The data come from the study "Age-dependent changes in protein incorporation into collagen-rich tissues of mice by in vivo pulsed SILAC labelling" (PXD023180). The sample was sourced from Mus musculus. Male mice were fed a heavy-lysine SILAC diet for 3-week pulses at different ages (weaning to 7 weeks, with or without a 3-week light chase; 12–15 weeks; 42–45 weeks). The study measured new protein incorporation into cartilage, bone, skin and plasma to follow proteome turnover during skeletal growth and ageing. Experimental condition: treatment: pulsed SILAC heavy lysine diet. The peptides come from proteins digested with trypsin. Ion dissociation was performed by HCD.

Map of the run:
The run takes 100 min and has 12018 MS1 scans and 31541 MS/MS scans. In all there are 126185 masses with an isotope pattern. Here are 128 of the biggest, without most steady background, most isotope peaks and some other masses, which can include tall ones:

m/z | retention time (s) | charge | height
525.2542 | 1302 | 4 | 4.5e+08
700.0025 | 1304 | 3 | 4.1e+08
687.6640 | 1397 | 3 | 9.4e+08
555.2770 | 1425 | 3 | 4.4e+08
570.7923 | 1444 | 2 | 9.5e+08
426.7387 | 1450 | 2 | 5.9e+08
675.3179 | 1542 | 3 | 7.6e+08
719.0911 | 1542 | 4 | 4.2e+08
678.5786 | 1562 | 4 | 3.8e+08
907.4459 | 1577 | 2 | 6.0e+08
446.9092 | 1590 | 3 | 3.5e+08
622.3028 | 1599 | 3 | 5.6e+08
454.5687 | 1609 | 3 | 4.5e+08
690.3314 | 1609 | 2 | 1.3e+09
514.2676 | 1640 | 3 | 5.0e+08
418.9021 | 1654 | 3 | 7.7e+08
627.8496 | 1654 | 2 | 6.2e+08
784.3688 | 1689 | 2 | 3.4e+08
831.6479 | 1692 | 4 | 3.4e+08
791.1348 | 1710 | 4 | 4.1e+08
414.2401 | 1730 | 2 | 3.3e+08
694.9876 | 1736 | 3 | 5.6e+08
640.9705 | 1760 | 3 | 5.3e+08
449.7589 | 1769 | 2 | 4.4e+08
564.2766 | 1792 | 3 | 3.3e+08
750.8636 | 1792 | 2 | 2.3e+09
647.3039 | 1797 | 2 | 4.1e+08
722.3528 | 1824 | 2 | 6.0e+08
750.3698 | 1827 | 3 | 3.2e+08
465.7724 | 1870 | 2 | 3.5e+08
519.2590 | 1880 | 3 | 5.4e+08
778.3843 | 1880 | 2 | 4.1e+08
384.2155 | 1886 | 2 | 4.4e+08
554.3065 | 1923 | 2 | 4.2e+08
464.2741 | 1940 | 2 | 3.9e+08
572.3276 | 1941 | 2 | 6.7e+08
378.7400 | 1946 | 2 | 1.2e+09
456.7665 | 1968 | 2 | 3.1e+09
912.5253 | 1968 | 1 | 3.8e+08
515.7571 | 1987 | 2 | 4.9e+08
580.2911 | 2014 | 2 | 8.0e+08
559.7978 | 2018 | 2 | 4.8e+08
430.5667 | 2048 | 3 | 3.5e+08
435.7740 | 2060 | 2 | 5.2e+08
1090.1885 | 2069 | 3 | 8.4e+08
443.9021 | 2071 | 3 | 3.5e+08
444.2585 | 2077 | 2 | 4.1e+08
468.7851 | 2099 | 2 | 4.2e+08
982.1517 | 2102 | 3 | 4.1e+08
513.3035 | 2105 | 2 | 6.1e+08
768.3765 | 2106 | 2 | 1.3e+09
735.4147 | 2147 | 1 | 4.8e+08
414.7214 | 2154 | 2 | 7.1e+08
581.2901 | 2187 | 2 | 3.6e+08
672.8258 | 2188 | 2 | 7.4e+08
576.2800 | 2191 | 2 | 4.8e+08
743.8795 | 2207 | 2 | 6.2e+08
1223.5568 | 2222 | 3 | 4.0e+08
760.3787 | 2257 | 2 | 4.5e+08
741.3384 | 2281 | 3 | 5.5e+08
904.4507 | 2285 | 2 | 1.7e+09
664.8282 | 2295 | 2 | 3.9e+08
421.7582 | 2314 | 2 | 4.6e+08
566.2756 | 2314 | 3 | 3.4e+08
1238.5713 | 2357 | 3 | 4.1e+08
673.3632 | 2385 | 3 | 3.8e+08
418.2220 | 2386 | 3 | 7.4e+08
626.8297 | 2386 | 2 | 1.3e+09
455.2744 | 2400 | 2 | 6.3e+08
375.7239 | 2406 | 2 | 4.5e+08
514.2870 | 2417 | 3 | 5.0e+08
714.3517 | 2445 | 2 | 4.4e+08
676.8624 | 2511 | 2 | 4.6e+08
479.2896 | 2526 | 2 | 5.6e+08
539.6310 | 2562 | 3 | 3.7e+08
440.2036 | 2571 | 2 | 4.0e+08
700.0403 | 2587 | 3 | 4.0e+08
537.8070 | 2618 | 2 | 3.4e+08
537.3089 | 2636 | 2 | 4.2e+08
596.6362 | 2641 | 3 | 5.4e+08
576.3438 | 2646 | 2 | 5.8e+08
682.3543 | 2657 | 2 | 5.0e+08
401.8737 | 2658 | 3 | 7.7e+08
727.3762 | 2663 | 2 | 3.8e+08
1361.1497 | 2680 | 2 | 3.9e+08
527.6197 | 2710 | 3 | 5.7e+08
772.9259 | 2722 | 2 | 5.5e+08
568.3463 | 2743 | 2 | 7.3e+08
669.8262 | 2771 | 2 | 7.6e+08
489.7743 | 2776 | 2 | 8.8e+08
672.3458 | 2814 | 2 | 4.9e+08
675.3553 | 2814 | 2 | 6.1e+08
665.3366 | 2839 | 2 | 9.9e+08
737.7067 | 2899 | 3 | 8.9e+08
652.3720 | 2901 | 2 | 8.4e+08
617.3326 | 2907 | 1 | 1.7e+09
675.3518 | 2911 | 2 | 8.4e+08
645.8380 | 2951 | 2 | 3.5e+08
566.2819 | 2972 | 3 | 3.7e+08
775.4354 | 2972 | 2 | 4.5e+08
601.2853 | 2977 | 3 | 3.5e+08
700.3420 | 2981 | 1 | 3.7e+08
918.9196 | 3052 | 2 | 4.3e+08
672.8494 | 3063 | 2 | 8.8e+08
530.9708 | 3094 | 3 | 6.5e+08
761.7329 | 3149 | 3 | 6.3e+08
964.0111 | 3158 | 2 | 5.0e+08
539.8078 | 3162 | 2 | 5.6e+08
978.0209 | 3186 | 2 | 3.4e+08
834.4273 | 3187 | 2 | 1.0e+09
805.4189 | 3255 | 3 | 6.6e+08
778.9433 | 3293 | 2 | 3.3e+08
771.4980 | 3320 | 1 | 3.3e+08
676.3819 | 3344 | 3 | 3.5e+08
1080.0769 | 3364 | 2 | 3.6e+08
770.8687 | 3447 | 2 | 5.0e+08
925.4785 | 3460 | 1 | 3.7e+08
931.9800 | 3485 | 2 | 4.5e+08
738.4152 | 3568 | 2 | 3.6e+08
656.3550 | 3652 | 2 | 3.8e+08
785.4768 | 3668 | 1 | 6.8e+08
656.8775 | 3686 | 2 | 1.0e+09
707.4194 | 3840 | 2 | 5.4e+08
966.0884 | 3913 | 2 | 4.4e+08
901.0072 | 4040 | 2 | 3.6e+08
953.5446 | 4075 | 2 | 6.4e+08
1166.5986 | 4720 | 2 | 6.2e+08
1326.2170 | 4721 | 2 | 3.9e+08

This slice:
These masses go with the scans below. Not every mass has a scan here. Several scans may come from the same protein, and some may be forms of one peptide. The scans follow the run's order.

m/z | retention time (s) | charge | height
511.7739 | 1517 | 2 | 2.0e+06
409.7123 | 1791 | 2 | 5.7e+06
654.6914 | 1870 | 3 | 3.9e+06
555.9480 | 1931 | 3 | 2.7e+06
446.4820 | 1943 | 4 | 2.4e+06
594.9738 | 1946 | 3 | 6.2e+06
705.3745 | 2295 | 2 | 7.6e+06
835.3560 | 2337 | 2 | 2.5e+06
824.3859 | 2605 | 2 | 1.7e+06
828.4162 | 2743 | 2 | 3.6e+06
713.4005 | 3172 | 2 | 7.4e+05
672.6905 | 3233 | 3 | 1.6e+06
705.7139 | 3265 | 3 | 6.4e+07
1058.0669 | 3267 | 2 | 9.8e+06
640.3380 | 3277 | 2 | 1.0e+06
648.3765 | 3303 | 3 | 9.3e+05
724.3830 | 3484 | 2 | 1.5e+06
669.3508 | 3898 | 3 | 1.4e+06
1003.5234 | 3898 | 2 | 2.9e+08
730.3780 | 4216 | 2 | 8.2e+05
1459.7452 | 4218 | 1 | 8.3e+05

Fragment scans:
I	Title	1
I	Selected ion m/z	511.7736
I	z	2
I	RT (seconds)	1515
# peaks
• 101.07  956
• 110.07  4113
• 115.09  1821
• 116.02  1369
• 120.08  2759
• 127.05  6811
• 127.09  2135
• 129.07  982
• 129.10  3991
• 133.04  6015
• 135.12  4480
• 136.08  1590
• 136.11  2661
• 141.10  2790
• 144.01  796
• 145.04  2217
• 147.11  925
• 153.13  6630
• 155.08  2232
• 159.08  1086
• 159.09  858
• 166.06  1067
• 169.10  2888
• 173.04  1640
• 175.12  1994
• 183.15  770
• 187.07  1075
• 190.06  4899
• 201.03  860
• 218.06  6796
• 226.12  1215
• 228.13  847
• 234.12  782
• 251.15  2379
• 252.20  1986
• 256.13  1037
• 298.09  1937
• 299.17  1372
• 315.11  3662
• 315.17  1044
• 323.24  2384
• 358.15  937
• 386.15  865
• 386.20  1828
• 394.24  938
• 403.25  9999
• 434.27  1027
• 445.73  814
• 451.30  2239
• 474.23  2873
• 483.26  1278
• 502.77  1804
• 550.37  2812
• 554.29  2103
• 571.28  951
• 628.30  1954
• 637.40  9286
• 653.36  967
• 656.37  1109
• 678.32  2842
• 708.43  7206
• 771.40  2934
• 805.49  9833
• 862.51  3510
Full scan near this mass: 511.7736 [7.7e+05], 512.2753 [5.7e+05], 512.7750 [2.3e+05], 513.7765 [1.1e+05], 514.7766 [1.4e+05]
Candidate: C[Carbamidomethyl]GPASVQAVK[Label:13C(6)] (confidence 99%)
From: Coagulation factor XIII A chain (F13a1, Q8BH61)
Explained peaks: y8++ at 403.25, y8+ at 805.49, y6+ at 637.40, y7+ at 708.43, b2+ at 218.06, y1+ at 153.13, a1+ at 133.04, a2+ at 190.06, y1-H2O+ at 135.12, b3+ at 315.11, y9+ at 862.51, int PA at 169.10, y5+ at 550.37, int PA-CO at 141.10, y1-NH3+ at 136.11, y3+ at 323.24, y4+ at 451.30, int GP at 155.08, int GP-CO at 127.09, int PASVQA at 554.29, y2+ at 252.20, int ASVQ at 386.20, precursor-H2O++ at 502.77, int VQA at 299.17, int PASVQ at 483.26, int GPA at 226.12, int AS at 159.08, int SVQ at 315.17, int PAS at 256.13, y4-NH3+ at 434.27, imm. Q at 101.07, y8-H2O++ at 394.24, a4+ at 358.15, b4+ at 386.15, int VQ at 228.13

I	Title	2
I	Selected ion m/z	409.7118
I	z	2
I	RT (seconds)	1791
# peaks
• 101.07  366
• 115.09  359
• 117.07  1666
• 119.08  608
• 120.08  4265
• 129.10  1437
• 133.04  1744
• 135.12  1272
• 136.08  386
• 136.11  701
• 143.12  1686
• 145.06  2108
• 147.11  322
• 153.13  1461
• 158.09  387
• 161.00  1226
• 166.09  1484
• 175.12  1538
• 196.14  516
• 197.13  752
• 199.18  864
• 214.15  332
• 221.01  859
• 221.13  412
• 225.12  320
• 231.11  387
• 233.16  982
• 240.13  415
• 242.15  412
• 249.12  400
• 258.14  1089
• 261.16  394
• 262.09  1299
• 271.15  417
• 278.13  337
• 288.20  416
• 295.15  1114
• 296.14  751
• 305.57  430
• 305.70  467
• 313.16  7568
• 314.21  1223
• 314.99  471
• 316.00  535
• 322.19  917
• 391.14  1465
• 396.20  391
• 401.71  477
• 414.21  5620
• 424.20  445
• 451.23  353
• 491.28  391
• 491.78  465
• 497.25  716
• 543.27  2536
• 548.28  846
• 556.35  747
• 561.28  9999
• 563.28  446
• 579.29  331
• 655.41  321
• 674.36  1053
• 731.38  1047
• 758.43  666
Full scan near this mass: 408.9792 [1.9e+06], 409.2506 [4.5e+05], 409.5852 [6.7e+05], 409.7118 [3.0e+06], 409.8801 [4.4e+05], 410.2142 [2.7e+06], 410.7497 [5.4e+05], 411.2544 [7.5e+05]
Candidate: SGIFTC[Carbamidomethyl]K[Label:13C(6)] (confidence 99%)
From: Collagen alpha-1(X) chain (Col10a1, Q05306)
Explained peaks: y4+ at 561.28, y2+ at 313.16, y3+ at 414.21, imm. F at 120.08, y4-H2O+ at 543.27, b2+ at 145.06, imm. C(cam) at 133.04, a2+ at 117.07, y1+ at 153.13, int TC[Carbamidomethyl] at 262.09, y1-H2O+ at 135.12, y2-H2O+ at 295.15, b3+ at 258.14, y5+ at 674.36, y6+ at 731.38, int IF-CO at 233.16, y2-NH3+ at 296.14, y1-NH3+ at 136.11, b3-H2O+ at 240.13, int FT-CO at 221.13, int FT at 249.12, int IF at 261.16, y3-H2O+ at 396.20, int FT-H2O at 231.11

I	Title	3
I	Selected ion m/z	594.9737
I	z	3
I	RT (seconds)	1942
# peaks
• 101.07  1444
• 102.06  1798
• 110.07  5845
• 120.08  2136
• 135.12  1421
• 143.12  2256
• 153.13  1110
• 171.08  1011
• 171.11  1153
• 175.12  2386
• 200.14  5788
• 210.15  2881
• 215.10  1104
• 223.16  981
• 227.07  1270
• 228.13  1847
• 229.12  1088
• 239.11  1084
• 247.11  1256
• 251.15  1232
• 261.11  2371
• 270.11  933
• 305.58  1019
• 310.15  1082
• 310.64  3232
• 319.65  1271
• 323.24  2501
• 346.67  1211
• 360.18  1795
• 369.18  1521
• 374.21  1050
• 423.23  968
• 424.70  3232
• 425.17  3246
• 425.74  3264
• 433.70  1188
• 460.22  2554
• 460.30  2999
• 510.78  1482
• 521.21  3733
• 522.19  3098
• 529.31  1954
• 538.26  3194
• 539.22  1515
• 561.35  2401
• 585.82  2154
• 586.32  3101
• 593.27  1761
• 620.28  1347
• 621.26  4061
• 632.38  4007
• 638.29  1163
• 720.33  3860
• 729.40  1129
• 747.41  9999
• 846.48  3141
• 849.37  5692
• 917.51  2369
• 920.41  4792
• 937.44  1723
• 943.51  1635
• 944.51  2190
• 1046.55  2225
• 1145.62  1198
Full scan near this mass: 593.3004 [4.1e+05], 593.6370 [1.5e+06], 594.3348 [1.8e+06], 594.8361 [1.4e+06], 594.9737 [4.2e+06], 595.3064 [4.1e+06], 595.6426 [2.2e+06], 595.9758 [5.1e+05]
Candidate: QDGTHVVEAVDATHIGK[Label:13C(6)] (confidence 99%)
From: Coagulation factor XIII A chain (F13a1, Q8BH61)
Explained peaks: y7+ at 747.41, imm. H at 110.07, b8-NH3+ at 849.37, b9-NH3+ at 920.41, b6-NH3+ at 621.26, y6+ at 632.38, b7-NH3+ at 720.33, b5-H2O+ at 521.21, int DATH at 425.17, b6-H2O++ at 310.64, b8-H2O++ at 424.70, y8+ at 846.48, b5-NH3+ at 522.19, y4+ at 460.30, y2+ at 210.15, b9-H2O++ at 460.22, y3+ at 323.24, y5+ at 561.35, b5-H2O++ at 261.11, y9+ at 917.51, int AV-CO at 143.12, y10+ at 1046.55, imm. E at 102.06, b7-H2O++ at 360.18, b9+ at 937.44, b5+ at 539.22, a1+ at 101.07, y1-H2O+ at 135.12, b6-H2O+ at 620.28, b6++ at 319.65, b2-NH3+ at 227.07, int HI at 251.15, y11+ at 1145.62, b8++ at 433.70, b6+ at 638.29, int AV at 171.11, y7-H2O+ at 729.40, y1+ at 153.13, int VD at 215.10, int VE at 229.12, int TH at 239.11, int ATH at 310.15, y7++ at 374.21, int HI-CO at 223.16, int ATHI at 423.23, b5++ at 270.11

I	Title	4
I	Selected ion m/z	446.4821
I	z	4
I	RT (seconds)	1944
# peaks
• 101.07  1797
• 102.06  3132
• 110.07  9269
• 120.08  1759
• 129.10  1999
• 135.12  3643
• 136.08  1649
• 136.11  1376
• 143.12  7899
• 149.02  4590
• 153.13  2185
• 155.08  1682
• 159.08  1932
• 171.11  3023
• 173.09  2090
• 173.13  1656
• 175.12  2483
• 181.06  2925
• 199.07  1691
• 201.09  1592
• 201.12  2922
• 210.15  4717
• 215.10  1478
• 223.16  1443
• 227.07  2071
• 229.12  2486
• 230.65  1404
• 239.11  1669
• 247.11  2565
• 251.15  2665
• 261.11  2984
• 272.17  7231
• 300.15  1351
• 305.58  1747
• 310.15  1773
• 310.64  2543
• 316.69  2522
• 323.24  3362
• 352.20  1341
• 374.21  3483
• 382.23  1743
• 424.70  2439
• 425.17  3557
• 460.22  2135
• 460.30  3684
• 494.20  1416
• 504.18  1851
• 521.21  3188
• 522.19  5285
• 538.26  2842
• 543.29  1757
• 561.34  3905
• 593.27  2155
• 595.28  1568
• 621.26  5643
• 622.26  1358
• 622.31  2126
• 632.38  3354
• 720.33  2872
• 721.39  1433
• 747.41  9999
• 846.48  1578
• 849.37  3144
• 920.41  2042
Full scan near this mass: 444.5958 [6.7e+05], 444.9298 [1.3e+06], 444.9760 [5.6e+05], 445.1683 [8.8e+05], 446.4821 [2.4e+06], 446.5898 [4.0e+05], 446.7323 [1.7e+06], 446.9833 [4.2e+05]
Same neutral mass as scan 3, at another charge and at about the same time. Shared peaks include that scan's y2+, y3+, y4+, y5+, y6+, y7+, y7++ and y8+.
Candidate: QDGTHVVEAVDATHIGK[Label:13C(6)] (confidence 99%)
From: Coagulation factor XIII A chain (F13a1, Q8BH61)
Explained peaks: y7+ at 747.41, imm. H at 110.07, int AV-CO at 143.12, y5-H2O++ at 272.17, b6-NH3+ at 621.26, b5-NH3+ at 522.19, y2+ at 210.15, y5+ at 561.34, y4+ at 460.30, y1-H2O+ at 135.12, int DATH at 425.17, y7++ at 374.21, y3+ at 323.24, y6+ at 632.38, b5-H2O+ at 521.21, b8-NH3+ at 849.37, imm. E at 102.06, int AV at 171.11, b5-H2O++ at 261.11, int VE-CO at 201.12, b7-NH3+ at 720.33, int HI at 251.15, b6-H2O++ at 310.64, y6++ at 316.69, int VE at 229.12, b8-H2O++ at 424.70, y1+ at 153.13, b9-H2O++ at 460.22, int AT at 173.09, b2-NH3+ at 227.07, b9-NH3+ at 920.41, int GT at 159.08, a1+ at 101.07, int ATH at 310.15, int AT-H2O at 155.08, int TH at 239.11, int EA at 201.09, y8+ at 846.48, int VD at 215.10, int HI-CO at 223.16, y4++ at 230.65, y1-NH3+ at 136.11, b6-NH3+ iso1 at 622.26, int VEA at 300.15, int THI at 352.20

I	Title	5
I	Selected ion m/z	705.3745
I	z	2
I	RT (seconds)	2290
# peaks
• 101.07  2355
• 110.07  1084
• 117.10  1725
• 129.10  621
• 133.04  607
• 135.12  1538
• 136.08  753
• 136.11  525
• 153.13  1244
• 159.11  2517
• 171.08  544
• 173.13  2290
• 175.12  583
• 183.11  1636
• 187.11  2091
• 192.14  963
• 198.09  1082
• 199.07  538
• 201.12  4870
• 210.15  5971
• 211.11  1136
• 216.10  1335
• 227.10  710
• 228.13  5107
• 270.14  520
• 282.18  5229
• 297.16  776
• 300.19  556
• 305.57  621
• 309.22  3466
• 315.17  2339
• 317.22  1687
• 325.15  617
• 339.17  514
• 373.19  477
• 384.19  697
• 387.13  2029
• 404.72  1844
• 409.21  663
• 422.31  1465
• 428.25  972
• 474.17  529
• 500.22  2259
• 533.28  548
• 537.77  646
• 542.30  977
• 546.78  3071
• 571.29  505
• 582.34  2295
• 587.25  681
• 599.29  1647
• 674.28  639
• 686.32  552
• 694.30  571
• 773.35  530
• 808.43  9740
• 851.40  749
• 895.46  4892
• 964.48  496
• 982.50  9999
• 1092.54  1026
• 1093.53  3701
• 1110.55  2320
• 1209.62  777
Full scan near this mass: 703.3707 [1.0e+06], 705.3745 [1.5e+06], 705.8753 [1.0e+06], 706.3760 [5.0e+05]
Candidate: LSVQSSPEC[Carbamidomethyl]IVGK[Label:13C(6)] (confidence 99%)
From: Coagulation factor XIII A chain (F13a1, Q8BH61)
Explained peaks: y9+ at 982.50, y7+ at 808.43, y2+ at 210.15, b3-H2O+ at 282.18, int VQ at 228.13, y8+ at 895.46, b2+ at 201.12, y10-NH3+ at 1093.53, y3+ at 309.22, y10-H2O++ at 546.78, int SV-CO at 159.11, imm. Q at 101.07, int SVQ at 315.17, y10+ at 1110.55, y5+ at 582.34, a2+ at 173.13, int PEC[Carbamidomethyl]I at 500.22, int SV at 187.11, int PEC[Carbamidomethyl] at 387.13, y7++ at 404.72, int PEC[Carbamidomethyl]IV at 599.29, b2-H2O+ at 183.11, y1-H2O+ at 135.12, y4+ at 422.31, int QS at 216.10, y1+ at 153.13, int QS-H2O at 198.09, y10-H2O+ at 1092.54, b4+ at 428.25, y2-H2O+ at 192.14, y11+ at 1209.62, int SVQ-H2O at 297.16, int PE at 227.10, imm. C(cam) at 133.04, b3+ at 300.19, int SPEC[Carbamidomethyl] at 474.17, y1-NH3+ at 136.11, y9-H2O+ at 964.48, int C[Carbamidomethyl]IV at 373.19

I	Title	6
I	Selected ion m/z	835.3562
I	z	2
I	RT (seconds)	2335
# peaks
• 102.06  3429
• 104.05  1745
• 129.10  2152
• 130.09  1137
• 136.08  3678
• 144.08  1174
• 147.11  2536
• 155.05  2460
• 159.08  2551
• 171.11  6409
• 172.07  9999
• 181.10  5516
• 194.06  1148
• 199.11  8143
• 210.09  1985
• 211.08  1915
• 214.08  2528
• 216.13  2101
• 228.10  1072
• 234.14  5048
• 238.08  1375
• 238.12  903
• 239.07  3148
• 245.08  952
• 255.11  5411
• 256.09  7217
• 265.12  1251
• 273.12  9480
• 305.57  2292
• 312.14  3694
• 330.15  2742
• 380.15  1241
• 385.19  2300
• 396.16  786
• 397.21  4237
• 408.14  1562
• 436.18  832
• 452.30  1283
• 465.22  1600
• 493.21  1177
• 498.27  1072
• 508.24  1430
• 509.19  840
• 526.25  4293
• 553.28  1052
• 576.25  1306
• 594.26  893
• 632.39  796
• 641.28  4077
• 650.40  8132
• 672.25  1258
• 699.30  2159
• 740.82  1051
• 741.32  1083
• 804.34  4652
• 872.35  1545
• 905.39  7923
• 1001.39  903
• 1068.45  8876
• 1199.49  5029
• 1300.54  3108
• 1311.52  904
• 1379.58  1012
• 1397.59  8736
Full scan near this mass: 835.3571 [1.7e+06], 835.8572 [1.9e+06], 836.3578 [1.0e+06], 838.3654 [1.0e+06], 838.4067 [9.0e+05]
Candidate: NGTPTMYTYDEYSK (confidence 99%)
From: Collagen alpha-1(X) chain (Col10a1, Q05306)
Explained peaks: b2+ at 172.07, b3+ at 273.12, y8+ at 1068.45, y11+ at 1397.59, int TP at 199.11, y7+ at 905.39, b3-NH3+ at 256.09, int TP-CO at 171.11, int TP-H2O at 181.10, b3-H2O+ at 255.11, y2+ at 234.14, y9+ at 1199.49, y6+ at 804.34, y4+ at 526.25, y3+ at 397.21, y5+ at 641.28, int PTM-H2O at 312.14, imm. Y at 136.08, imm. E at 102.06, y10+ at 1300.54, int PTM at 330.15, int GT at 159.08, y1+ at 147.11, b2-NH3+ at 155.05, y11++ at 699.30, y1-H2O+ at 129.10, y2-H2O+ at 216.13, imm. M at 104.05, int YDE at 408.14, y4-H2O+ at 508.24, int YT at 265.12, int TYD at 380.15, int PTMY at 493.21, a2+ at 144.08, y1-NH3+ at 130.09, y12-H2O++ iso1 at 741.32, y12-H2O++ at 740.82, y11-H2O+ at 1379.58, int DE at 245.08, int PTMYT at 594.26, int TYDE at 509.19, int TMY at 396.16

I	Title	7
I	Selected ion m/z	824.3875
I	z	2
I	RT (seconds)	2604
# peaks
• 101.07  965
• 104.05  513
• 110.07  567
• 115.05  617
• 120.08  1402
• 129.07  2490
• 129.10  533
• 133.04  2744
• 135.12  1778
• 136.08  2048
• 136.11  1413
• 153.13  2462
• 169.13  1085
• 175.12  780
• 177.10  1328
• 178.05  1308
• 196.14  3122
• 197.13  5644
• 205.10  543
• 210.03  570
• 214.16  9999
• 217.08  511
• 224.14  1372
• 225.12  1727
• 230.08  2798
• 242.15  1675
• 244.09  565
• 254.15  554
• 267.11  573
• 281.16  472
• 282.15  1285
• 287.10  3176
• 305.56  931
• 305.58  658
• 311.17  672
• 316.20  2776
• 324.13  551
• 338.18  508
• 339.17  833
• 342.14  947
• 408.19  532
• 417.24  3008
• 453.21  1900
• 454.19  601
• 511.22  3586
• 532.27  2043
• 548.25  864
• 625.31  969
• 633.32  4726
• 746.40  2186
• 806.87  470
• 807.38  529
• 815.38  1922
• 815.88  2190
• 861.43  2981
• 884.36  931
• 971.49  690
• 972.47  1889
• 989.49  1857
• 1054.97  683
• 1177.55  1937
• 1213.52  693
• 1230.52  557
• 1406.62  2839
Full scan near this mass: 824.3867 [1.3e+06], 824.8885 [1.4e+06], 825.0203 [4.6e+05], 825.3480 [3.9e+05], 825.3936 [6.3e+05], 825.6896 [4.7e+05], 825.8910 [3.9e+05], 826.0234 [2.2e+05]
Candidate: QIGGDGMQDITDTYK[Label:13C(6)] (confidence 99%)
From: Coagulation factor XIII A chain (F13a1, Q8BH61)
Explained peaks: a2+ at 214.16, y5+ at 633.32, b6-NH3+ at 511.22, int GGDG at 287.10, y3+ at 417.24, y7+ at 861.43, y13+ at 1406.62, int GGD at 230.08, y2+ at 316.20, y1+ at 153.13, precursor-H2O++ iso1 at 815.88, y6+ at 746.40, imm. Y at 136.08, y4+ at 532.27, y10+ at 1177.55, precursor-H2O++ at 815.38, b5-H2O+ at 453.21, y8-NH3+ at 972.47, y8+ at 989.49, y1-H2O+ at 135.12, b2-NH3+ at 225.12, b2+ at 242.15, y1-NH3+ at 136.11, b2-H2O+ at 224.14, b3-NH3+ at 282.15, a1+ at 101.07, b9-H2O+ at 884.36, b4-NH3+ at 339.17, b12-H2O+ at 1213.52, y8-H2O+ at 971.49, int GG at 115.05, b5-NH3+ at 454.19, int QD at 244.09, imm. M at 104.05, int TD at 217.08, b4-H2O+ at 338.18, b3-H2O+ at 281.16

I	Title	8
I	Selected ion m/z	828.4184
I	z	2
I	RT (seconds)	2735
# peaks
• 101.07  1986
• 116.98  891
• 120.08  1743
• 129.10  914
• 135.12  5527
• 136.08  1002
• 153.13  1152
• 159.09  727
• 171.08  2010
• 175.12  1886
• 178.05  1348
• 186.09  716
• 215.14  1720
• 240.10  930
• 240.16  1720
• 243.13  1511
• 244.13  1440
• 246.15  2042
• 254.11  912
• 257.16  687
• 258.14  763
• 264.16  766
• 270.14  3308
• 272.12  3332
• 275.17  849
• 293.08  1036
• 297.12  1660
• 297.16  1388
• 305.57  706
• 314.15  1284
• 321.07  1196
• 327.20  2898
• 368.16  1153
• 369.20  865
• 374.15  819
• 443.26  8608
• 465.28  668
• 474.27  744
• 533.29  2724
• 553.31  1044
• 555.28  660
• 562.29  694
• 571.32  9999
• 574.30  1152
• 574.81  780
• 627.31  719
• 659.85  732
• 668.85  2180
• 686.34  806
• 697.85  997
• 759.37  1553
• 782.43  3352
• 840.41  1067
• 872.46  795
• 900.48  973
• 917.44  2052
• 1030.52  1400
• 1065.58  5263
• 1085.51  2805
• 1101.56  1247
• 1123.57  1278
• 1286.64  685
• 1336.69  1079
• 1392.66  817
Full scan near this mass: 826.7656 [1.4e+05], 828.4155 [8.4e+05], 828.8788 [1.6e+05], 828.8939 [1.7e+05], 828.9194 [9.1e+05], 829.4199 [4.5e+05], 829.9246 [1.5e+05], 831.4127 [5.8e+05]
Candidate: K[Label:13C(6)]ESFEETLDPFSSK[Label:13C(6)] (confidence 90%)
From: Coagulation factor XIII A chain (F13a1, Q8BH61)
Explained peaks: y5+ at 571.32, y1-H2O+ at 135.12, y3+ at 327.20, b9+ at 1085.51, b2-H2O+ at 246.15, imm. F at 120.08, y2+ at 240.16, y1+ at 153.13, y5-H2O+ at 553.31, y8+ at 900.48, y12+ at 1392.66, y6+ at 686.34, b2+ at 264.16, y4+ at 474.27, b5+ at 627.31

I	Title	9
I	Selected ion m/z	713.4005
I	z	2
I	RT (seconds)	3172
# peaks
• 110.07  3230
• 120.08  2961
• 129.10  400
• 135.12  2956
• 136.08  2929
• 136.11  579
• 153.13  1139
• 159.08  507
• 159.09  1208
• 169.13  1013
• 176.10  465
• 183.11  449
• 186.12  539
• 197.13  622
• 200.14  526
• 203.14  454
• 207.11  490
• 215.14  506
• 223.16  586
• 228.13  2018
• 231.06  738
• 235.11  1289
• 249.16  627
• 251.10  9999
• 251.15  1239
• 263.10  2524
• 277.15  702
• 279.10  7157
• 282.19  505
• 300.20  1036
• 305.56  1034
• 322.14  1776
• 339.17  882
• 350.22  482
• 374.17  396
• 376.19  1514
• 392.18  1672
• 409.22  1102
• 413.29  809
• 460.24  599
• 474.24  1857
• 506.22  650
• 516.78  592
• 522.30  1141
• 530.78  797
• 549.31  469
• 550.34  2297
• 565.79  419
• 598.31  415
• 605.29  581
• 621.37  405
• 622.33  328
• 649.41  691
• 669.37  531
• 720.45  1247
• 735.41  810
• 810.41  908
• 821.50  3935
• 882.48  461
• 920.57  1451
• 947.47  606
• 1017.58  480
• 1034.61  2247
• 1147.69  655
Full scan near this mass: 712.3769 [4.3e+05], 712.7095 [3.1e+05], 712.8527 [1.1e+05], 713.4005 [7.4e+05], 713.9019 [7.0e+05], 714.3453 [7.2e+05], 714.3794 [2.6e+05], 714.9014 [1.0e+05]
Candidate: DYLNVTAVHLFK[Label:13C(6)] (confidence 90%)
From: Coagulation factor XIII A chain (F13a1, Q8BH61)
Explained peaks: a2+ at 251.10, b2+ at 279.10, y7+ at 821.50, imm. H at 110.07, imm. F at 120.08, y1-H2O+ at 135.12, imm. Y at 136.08, y4+ at 550.34, y9+ at 1034.61, int LN at 228.13, b3+ at 392.18, y8+ at 920.57, y6+ at 720.45, int HL at 251.15, y1+ at 153.13, int TAVH at 409.22, y2+ at 300.20, y3+ at 413.29, int YL at 277.15, y5+ at 649.41, y10+ at 1147.69, b4+ at 506.22, int YL-CO at 249.16, int HL-CO at 223.16, b5+ at 605.29, y1-NH3+ at 136.11, int LN-CO at 200.14, y2-H2O+ at 282.19, int VHL at 350.22, y9-NH3+ at 1017.58, b3-H2O+ at 374.17

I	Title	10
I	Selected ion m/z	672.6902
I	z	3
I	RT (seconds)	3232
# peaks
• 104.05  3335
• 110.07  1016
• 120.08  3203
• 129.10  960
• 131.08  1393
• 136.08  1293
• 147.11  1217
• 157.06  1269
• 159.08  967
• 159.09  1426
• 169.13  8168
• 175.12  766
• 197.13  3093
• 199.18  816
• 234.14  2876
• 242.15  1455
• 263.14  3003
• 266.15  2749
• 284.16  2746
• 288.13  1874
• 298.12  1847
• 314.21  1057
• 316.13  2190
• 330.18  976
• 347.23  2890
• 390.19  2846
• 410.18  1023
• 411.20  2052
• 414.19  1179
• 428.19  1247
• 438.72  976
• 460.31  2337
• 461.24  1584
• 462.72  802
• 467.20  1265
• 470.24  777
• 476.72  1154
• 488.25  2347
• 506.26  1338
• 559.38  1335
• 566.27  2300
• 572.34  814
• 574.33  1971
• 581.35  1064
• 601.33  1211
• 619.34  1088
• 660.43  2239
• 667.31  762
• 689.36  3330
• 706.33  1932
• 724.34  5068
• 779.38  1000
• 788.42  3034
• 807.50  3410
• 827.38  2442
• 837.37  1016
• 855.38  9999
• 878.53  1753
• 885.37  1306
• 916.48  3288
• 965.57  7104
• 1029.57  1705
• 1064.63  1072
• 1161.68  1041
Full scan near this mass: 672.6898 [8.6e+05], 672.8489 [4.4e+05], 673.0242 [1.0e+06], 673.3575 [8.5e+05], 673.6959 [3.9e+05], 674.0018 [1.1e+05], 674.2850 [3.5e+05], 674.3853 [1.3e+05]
Candidate: SANHGVTGMPVSAFTVILSK (confidence 99%)
From: Collagen alpha-1(X) chain (Col10a1, Q05306)
Explained peaks: b9+ at 855.38, int PV-CO at 169.13, y9+ at 965.57, b8+ at 724.34, y7+ at 807.50, imm. M at 104.05, imm. F at 120.08, int PV at 197.13, y3+ at 347.23, y2+ at 234.14, int PVS-H2O at 266.15, int PVS at 284.16, a9+ at 827.38, y4+ at 460.31, b6+ at 566.27, y6+ at 660.43, b8-H2O+ at 706.33, y8+ at 878.53, a2+ at 131.08, y5+ at 559.38, b5+ at 467.20, b9++ at 428.19, y1+ at 147.11, b10++ at 476.72, y10+ at 1064.63, y11++ at 581.35, int TVI at 314.21, y11+ at 1161.68, b4+ at 410.18, imm. H at 110.07, b9-H2O+ at 837.37, b2+ at 159.08, y1-H2O+ at 129.10, y11-H2O++ at 572.34, b7+ at 667.31

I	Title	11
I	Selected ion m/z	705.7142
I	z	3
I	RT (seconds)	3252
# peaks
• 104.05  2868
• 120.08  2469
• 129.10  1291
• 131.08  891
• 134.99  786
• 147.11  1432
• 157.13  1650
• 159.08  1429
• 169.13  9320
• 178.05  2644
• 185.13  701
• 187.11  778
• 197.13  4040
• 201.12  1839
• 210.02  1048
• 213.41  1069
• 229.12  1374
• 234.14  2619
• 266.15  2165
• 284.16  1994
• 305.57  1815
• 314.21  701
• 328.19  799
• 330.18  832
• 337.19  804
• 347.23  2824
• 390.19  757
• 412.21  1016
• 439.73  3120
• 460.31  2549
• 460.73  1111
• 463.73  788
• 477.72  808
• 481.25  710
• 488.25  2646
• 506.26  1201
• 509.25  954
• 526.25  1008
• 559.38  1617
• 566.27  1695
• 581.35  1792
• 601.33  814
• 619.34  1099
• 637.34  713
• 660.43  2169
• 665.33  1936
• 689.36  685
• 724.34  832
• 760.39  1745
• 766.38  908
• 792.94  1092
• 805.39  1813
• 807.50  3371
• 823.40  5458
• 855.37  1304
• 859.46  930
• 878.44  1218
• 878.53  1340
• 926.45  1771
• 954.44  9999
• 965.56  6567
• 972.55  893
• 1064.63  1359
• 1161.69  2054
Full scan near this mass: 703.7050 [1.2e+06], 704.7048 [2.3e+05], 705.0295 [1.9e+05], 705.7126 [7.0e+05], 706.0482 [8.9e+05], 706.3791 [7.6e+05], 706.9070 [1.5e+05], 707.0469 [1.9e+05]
Relative to scan 10, the neutral mass is about 99.07 Da heavier. Shared peaks include scan 10's y5+, y6+, y7+, y8+, y9+, y10+, y11+ and y11++. Moved by the same mass: that scan's b4+ to 509.25 (b5+ here), b5+ to 566.27 (b6+ here), b6+ to 665.33 (b7+ here), b7+ to 766.38 (b8+ here), b8+ to 823.40 (b9+ here).
Candidate: VSANHGVTGMPVSAFTVILSK (confidence 99%)
From: Collagen alpha-1(X) chain (Col10a1, Q05306)
Explained peaks: b10+ at 954.44, int PV-CO at 169.13, y9+ at 965.56, b9+ at 823.40, int PV at 197.13, y7+ at 807.50, imm. M at 104.05, y3+ at 347.23, y2+ at 234.14, y4+ at 460.31, imm. F at 120.08, y6+ at 660.43, int PVS-H2O at 266.15, y11+ at 1161.69, int PVS at 284.16, b7+ at 665.33, int VT at 201.12, b9-H2O+ at 805.39, y11++ at 581.35, a10+ at 926.45, b6+ at 566.27, y5+ at 559.38, y1+ at 147.11, int SA at 159.08, y10+ at 1064.63, y8+ at 878.53, y1-H2O+ at 129.10, b9++ at 412.21, b11++ at 526.25, b5+ at 509.25, b8+ at 766.38, int SA-CO at 131.08, b10++ at 477.72, b2+ at 187.11, a7+ at 637.34, a5+ at 481.25, int TVI at 314.21

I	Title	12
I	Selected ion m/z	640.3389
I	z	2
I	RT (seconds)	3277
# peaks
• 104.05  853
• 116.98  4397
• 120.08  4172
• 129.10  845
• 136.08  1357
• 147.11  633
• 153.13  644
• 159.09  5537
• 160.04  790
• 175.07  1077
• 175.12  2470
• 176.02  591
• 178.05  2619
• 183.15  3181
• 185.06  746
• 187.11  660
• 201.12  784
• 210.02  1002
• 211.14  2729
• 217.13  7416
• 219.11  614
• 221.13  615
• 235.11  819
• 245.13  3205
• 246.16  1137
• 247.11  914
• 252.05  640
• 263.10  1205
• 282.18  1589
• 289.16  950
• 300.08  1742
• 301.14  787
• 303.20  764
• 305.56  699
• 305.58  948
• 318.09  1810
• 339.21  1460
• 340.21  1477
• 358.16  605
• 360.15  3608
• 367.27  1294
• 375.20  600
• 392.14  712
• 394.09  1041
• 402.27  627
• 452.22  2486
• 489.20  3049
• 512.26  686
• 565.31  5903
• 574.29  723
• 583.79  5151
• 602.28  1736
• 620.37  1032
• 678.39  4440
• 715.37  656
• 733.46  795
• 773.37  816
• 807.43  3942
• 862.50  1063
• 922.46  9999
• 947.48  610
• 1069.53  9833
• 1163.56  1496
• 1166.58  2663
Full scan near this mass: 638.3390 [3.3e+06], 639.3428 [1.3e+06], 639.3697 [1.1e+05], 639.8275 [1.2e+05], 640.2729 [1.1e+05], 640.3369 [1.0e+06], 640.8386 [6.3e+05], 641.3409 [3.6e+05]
Candidate: IPFDEILYNR (confidence 99%)
From: Collagen alpha-1(X) chain (Col10a1, Q05306)
Explained peaks: y7+ at 922.46, y8+ at 1069.53, int PF-CO at 217.13, y4+ at 565.31, y9++ at 583.79, y5+ at 678.39, imm. F at 120.08, y6+ at 807.43, int PFD at 360.15, int PF at 245.13, a2+ at 183.15, int PFDE at 489.20, b2+ at 211.14, y9+ at 1166.58, y3+ at 452.22, y1+ at 175.12, b5+ at 602.28, imm. Y at 136.08, int FD at 263.10, y2+ at 289.16, int FD-CO at 235.11, a5+ at 574.29, int FDE at 392.14, b6+ at 715.37, int DEI at 358.16

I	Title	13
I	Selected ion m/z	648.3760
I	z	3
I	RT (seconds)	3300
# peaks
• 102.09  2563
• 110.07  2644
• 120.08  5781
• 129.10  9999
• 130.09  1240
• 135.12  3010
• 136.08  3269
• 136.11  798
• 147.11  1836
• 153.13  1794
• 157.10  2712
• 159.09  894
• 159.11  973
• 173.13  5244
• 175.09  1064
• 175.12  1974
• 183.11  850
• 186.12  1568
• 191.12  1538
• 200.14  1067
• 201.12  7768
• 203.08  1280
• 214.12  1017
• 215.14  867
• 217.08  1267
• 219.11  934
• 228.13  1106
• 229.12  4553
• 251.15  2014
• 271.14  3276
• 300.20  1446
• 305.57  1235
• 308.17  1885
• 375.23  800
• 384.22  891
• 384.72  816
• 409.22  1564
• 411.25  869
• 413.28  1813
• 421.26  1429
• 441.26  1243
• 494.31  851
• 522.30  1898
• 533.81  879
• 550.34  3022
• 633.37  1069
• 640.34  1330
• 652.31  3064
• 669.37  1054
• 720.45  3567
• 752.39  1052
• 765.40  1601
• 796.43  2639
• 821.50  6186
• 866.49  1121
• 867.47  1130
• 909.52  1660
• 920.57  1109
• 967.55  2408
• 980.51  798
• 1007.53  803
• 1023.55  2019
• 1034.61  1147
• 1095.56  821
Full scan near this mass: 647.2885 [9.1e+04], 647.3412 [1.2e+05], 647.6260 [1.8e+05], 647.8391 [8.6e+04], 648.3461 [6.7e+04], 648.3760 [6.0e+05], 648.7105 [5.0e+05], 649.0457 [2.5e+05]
Compared with scan 9, the neutral mass is about 517.32 Da heavier. Recurring here: scan 9's y1+, y2+, y3+, y4+, y6+, y7+, y8+ and y9+. Moved by the same mass: scan 9's b2+ to 796.43 (b7+ here), b3+ to 909.52 (b8+ here), b4+ to 1023.55 (b9+ here).
Candidate: GVNLK[Label:13C(6)]DYLNVTAVHLFK[Label:13C(6)] (confidence 99%)
From: Coagulation factor XIII A chain (F13a1, Q8BH61)
Explained peaks: a2+ at 129.10, int VT at 201.12, y7+ at 821.50, imm. F at 120.08, int VT-CO at 173.13, y6+ at 720.45, b3+ at 271.14, imm. Y at 136.08, y4+ at 550.34, y1-H2O+ at 135.12, b2+ at 157.10, imm. H at 110.07, b7+ at 796.43, b9+ at 1023.55, int HL at 251.15, int AVH at 308.17, y3+ at 413.28, y1+ at 153.13, b8+ at 909.52, int VN-CO at 186.12, int TAVH at 409.22, y2+ at 300.20, int AVHL at 421.26, y9+ at 1034.61, y8+ at 920.57, int NL at 228.13, b6+ at 633.37, int NL-CO at 200.14, int VN at 214.12, b4+ at 384.22, y7++ at 411.25, int VT-H2O at 183.11, y1-NH3+ at 136.11

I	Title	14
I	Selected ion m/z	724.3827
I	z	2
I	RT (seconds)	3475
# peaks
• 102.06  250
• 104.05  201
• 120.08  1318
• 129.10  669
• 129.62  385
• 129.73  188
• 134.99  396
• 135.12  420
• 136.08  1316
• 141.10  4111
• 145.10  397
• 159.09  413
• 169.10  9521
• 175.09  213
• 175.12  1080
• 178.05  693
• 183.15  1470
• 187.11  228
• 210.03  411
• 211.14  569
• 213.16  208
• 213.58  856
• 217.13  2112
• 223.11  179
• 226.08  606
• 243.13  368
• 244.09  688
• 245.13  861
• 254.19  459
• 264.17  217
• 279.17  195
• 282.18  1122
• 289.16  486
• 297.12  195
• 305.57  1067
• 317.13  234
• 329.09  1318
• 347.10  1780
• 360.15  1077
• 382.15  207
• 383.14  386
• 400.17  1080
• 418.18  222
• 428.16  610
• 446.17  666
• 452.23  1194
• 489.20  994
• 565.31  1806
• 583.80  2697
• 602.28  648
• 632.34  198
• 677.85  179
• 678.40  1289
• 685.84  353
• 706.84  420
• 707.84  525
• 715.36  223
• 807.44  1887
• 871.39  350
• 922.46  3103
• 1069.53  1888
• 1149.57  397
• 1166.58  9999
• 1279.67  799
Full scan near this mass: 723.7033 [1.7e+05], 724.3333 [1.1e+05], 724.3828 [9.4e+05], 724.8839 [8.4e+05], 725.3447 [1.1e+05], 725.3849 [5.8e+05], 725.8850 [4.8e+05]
Against scan 12, this peptide measures about 168.09 Da heavier. Recurring here: scan 12's y3+, y4+, y5+, y6+, y7+, y8+, y9+ and y9++.
Candidate: APIPFDEILYNR (confidence 99%)
From: Collagen alpha-1(X) chain (Col10a1, Q05306)
Explained peaks: y9+ at 1166.58, b2+ at 169.10, a2+ at 141.10, y7+ at 922.46, y9++ at 583.80, int PF-CO at 217.13, y8+ at 1069.53, y6+ at 807.44, y4+ at 565.31, int PI-CO at 183.15, imm. F at 120.08, imm. Y at 136.08, y5+ at 678.40, y3+ at 452.23, b3+ at 282.18, y1+ at 175.12, int PFD at 360.15, int PFDE at 489.20, int PF at 245.13, y10+ at 1279.67, int PFDEI at 602.28, int PI at 211.14, y2+ at 289.16, a3+ at 254.19, y9-NH3+ at 1149.57, int EI at 243.13, imm. E at 102.06, int PFDEIL at 715.36, b3-H2O+ at 264.17

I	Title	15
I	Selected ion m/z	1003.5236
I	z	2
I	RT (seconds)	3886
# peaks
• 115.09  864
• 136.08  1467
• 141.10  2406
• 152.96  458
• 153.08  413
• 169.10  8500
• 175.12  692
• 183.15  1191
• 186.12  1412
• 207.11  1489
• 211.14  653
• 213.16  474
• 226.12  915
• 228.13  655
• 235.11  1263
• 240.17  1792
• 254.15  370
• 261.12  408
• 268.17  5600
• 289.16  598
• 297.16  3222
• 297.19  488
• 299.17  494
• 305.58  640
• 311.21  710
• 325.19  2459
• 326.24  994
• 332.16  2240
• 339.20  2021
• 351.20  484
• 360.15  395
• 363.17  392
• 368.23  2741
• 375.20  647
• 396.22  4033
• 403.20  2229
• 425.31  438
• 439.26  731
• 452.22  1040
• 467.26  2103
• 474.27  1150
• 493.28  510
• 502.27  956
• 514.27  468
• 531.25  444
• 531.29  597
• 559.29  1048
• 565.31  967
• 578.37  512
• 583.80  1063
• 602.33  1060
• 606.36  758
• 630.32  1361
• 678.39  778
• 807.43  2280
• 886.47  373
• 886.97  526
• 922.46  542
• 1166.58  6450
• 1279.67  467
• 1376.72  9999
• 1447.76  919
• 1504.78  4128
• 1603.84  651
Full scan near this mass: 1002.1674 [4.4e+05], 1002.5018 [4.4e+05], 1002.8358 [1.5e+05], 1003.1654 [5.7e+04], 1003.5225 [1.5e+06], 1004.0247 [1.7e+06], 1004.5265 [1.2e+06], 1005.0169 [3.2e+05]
Relative to scan 14, the neutral mass is about 558.28 Da heavier. Shared peaks include that scan's y3+, y4+, y5+, y6+, y7+, y9+, y9++ and y10+.
Candidate: AYPAVGAPIPFDEILYNR (confidence 99%)
From: Collagen alpha-1(X) chain (Col10a1, Q05306)
Explained peaks: y11+ at 1376.72, int PA at 169.10, y9+ at 1166.58, int PAV at 268.17, y13+ at 1504.78, int PAVGA at 396.22, int PAVG at 325.19, int PA-CO at 141.10, y6+ at 807.43, b3+ at 332.16, b4+ at 403.20, int GAPI at 339.20, a2+ at 207.11, imm. Y at 136.08, b7+ at 630.32, b2+ at 235.11, int PI-CO at 183.15, a5+ at 474.27, y9++ at 583.80, a7+ at 602.33, b6+ at 559.29, y3+ at 452.22, y4+ at 565.31, b5+ at 502.27, y12+ at 1447.76, int GAP at 226.12, y5+ at 678.39, y1+ at 175.12, int AVG at 228.13, int PI at 211.14, y14+ at 1603.84, a4+ at 375.20, y2+ at 289.16, a6+ at 531.29, y7+ at 922.46, y16++ iso1 at 886.97, int PAVGAP at 493.28, int AVGA at 299.17, y10+ at 1279.67, int YP at 261.12, int PFD at 360.15, y16++ at 886.47

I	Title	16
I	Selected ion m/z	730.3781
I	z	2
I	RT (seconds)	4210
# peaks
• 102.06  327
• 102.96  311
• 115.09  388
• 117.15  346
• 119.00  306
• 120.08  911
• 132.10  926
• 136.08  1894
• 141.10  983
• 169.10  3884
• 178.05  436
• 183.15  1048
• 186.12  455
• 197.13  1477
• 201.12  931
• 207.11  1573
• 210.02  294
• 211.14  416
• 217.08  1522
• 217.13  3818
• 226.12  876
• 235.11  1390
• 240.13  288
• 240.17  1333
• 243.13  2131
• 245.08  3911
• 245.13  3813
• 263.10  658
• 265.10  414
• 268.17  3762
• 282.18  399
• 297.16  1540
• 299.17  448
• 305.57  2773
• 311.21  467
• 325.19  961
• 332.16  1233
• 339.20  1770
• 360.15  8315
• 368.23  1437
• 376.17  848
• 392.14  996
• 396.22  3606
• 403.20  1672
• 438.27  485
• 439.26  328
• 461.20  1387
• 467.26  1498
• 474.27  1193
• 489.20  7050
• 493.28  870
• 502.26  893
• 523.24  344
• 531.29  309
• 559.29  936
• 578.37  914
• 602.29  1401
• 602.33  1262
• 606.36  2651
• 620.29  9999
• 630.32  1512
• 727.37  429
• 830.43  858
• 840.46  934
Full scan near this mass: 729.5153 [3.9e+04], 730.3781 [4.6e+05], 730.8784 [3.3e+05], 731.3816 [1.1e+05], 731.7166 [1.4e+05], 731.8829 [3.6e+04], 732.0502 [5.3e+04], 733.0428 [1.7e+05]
Against scan 15, this peptide measures about 546.29 Da lighter. Shared peaks include scan 15's b2+, b3+, b4+, b5+, b6+ and b7+. Moved by the same mass: scan 15's y5+ to 132.10 (y1+ here), y7+ to 376.17 (y3+ here), y9+ to 620.29 (y5+ here), y11+ to 830.43 (y7+ here).
Candidate: AYPAVGAPIPFDEI (confidence 99%)
From: Collagen alpha-1(X) chain (Col10a1, Q05306)
Explained peaks: y5+ at 620.29, int PFD at 360.15, int PFDE at 489.20, int PAV at 268.17, int PAVGA at 396.22, y2-H2O+ at 243.13, imm. Y at 136.08, int GAPI at 339.20, b4+ at 403.20, a2+ at 207.11, b7+ at 630.32, y5-H2O+ at 602.29, b2+ at 235.11, a7+ at 602.33, b3+ at 332.16, a5+ at 474.27, int FDE at 392.14, int PAVG at 325.19, b6+ at 559.29, b9+ at 840.46, y1+ at 132.10, imm. F at 120.08, b5+ at 502.26, int GAP at 226.12, int PAVGAP at 493.28, y7+ at 830.43, y3+ at 376.17, int AVGA at 299.17, b8+ at 727.37, int API at 282.18, y4+ at 523.24, imm. E at 102.06, a6+ at 531.29

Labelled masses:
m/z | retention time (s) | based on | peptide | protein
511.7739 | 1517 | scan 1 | C[Carbamidomethyl]GPASVQAVK[Label:13C(6)] | F13a1
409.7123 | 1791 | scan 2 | SGIFTC[Carbamidomethyl]K[Label:13C(6)] | Col10a1
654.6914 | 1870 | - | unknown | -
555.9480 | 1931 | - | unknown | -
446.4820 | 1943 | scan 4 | QDGTHVVEAVDATHIGK[Label:13C(6)] | F13a1
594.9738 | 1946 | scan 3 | QDGTHVVEAVDATHIGK[Label:13C(6)] | F13a1
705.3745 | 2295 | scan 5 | LSVQSSPEC[Carbamidomethyl]IVGK[Label:13C(6)] | F13a1
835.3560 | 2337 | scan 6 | NGTPTMYTYDEYSK | Col10a1
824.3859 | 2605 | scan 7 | QIGGDGMQDITDTYK[Label:13C(6)] | F13a1
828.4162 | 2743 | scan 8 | K[Label:13C(6)]ESFEETLDPFSSK[Label:13C(6)] | F13a1
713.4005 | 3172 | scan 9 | DYLNVTAVHLFK[Label:13C(6)] | F13a1
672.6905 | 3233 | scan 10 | SANHGVTGMPVSAFTVILSK | Col10a1
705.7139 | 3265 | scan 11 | VSANHGVTGMPVSAFTVILSK | Col10a1
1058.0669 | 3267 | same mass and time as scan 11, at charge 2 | VSANHGVTGMPVSAFTVILSK | Col10a1
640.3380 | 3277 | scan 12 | IPFDEILYNR | Col10a1
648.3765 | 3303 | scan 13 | GVNLK[Label:13C(6)]DYLNVTAVHLFK[Label:13C(6)] | F13a1
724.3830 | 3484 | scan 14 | APIPFDEILYNR | Col10a1
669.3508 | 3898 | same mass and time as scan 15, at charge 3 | AYPAVGAPIPFDEILYNR | Col10a1
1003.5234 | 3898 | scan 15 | AYPAVGAPIPFDEILYNR | Col10a1
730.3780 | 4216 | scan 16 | AYPAVGAPIPFDEI | Col10a1
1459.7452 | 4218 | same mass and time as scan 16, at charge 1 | AYPAVGAPIPFDEI | Col10a1

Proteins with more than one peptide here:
- Scans 1, 3, 4, 5, 7, 8, 9 and 13: 7 peptides of Coagulation factor XIII A chain (F13a1, Q8BH61). These scans cover residues 39-55, 145-157, 410-419, 447-463, 469-483 and 571-584 of its 732 residues.
- Scans 2, 6, 10, 11, 12, 14, 15 and 16: 8 peptides of Collagen alpha-1(X) chain (Col10a1, Q05306). These scans cover residues 540-578, 586-592 and 617-630 of its 680 residues.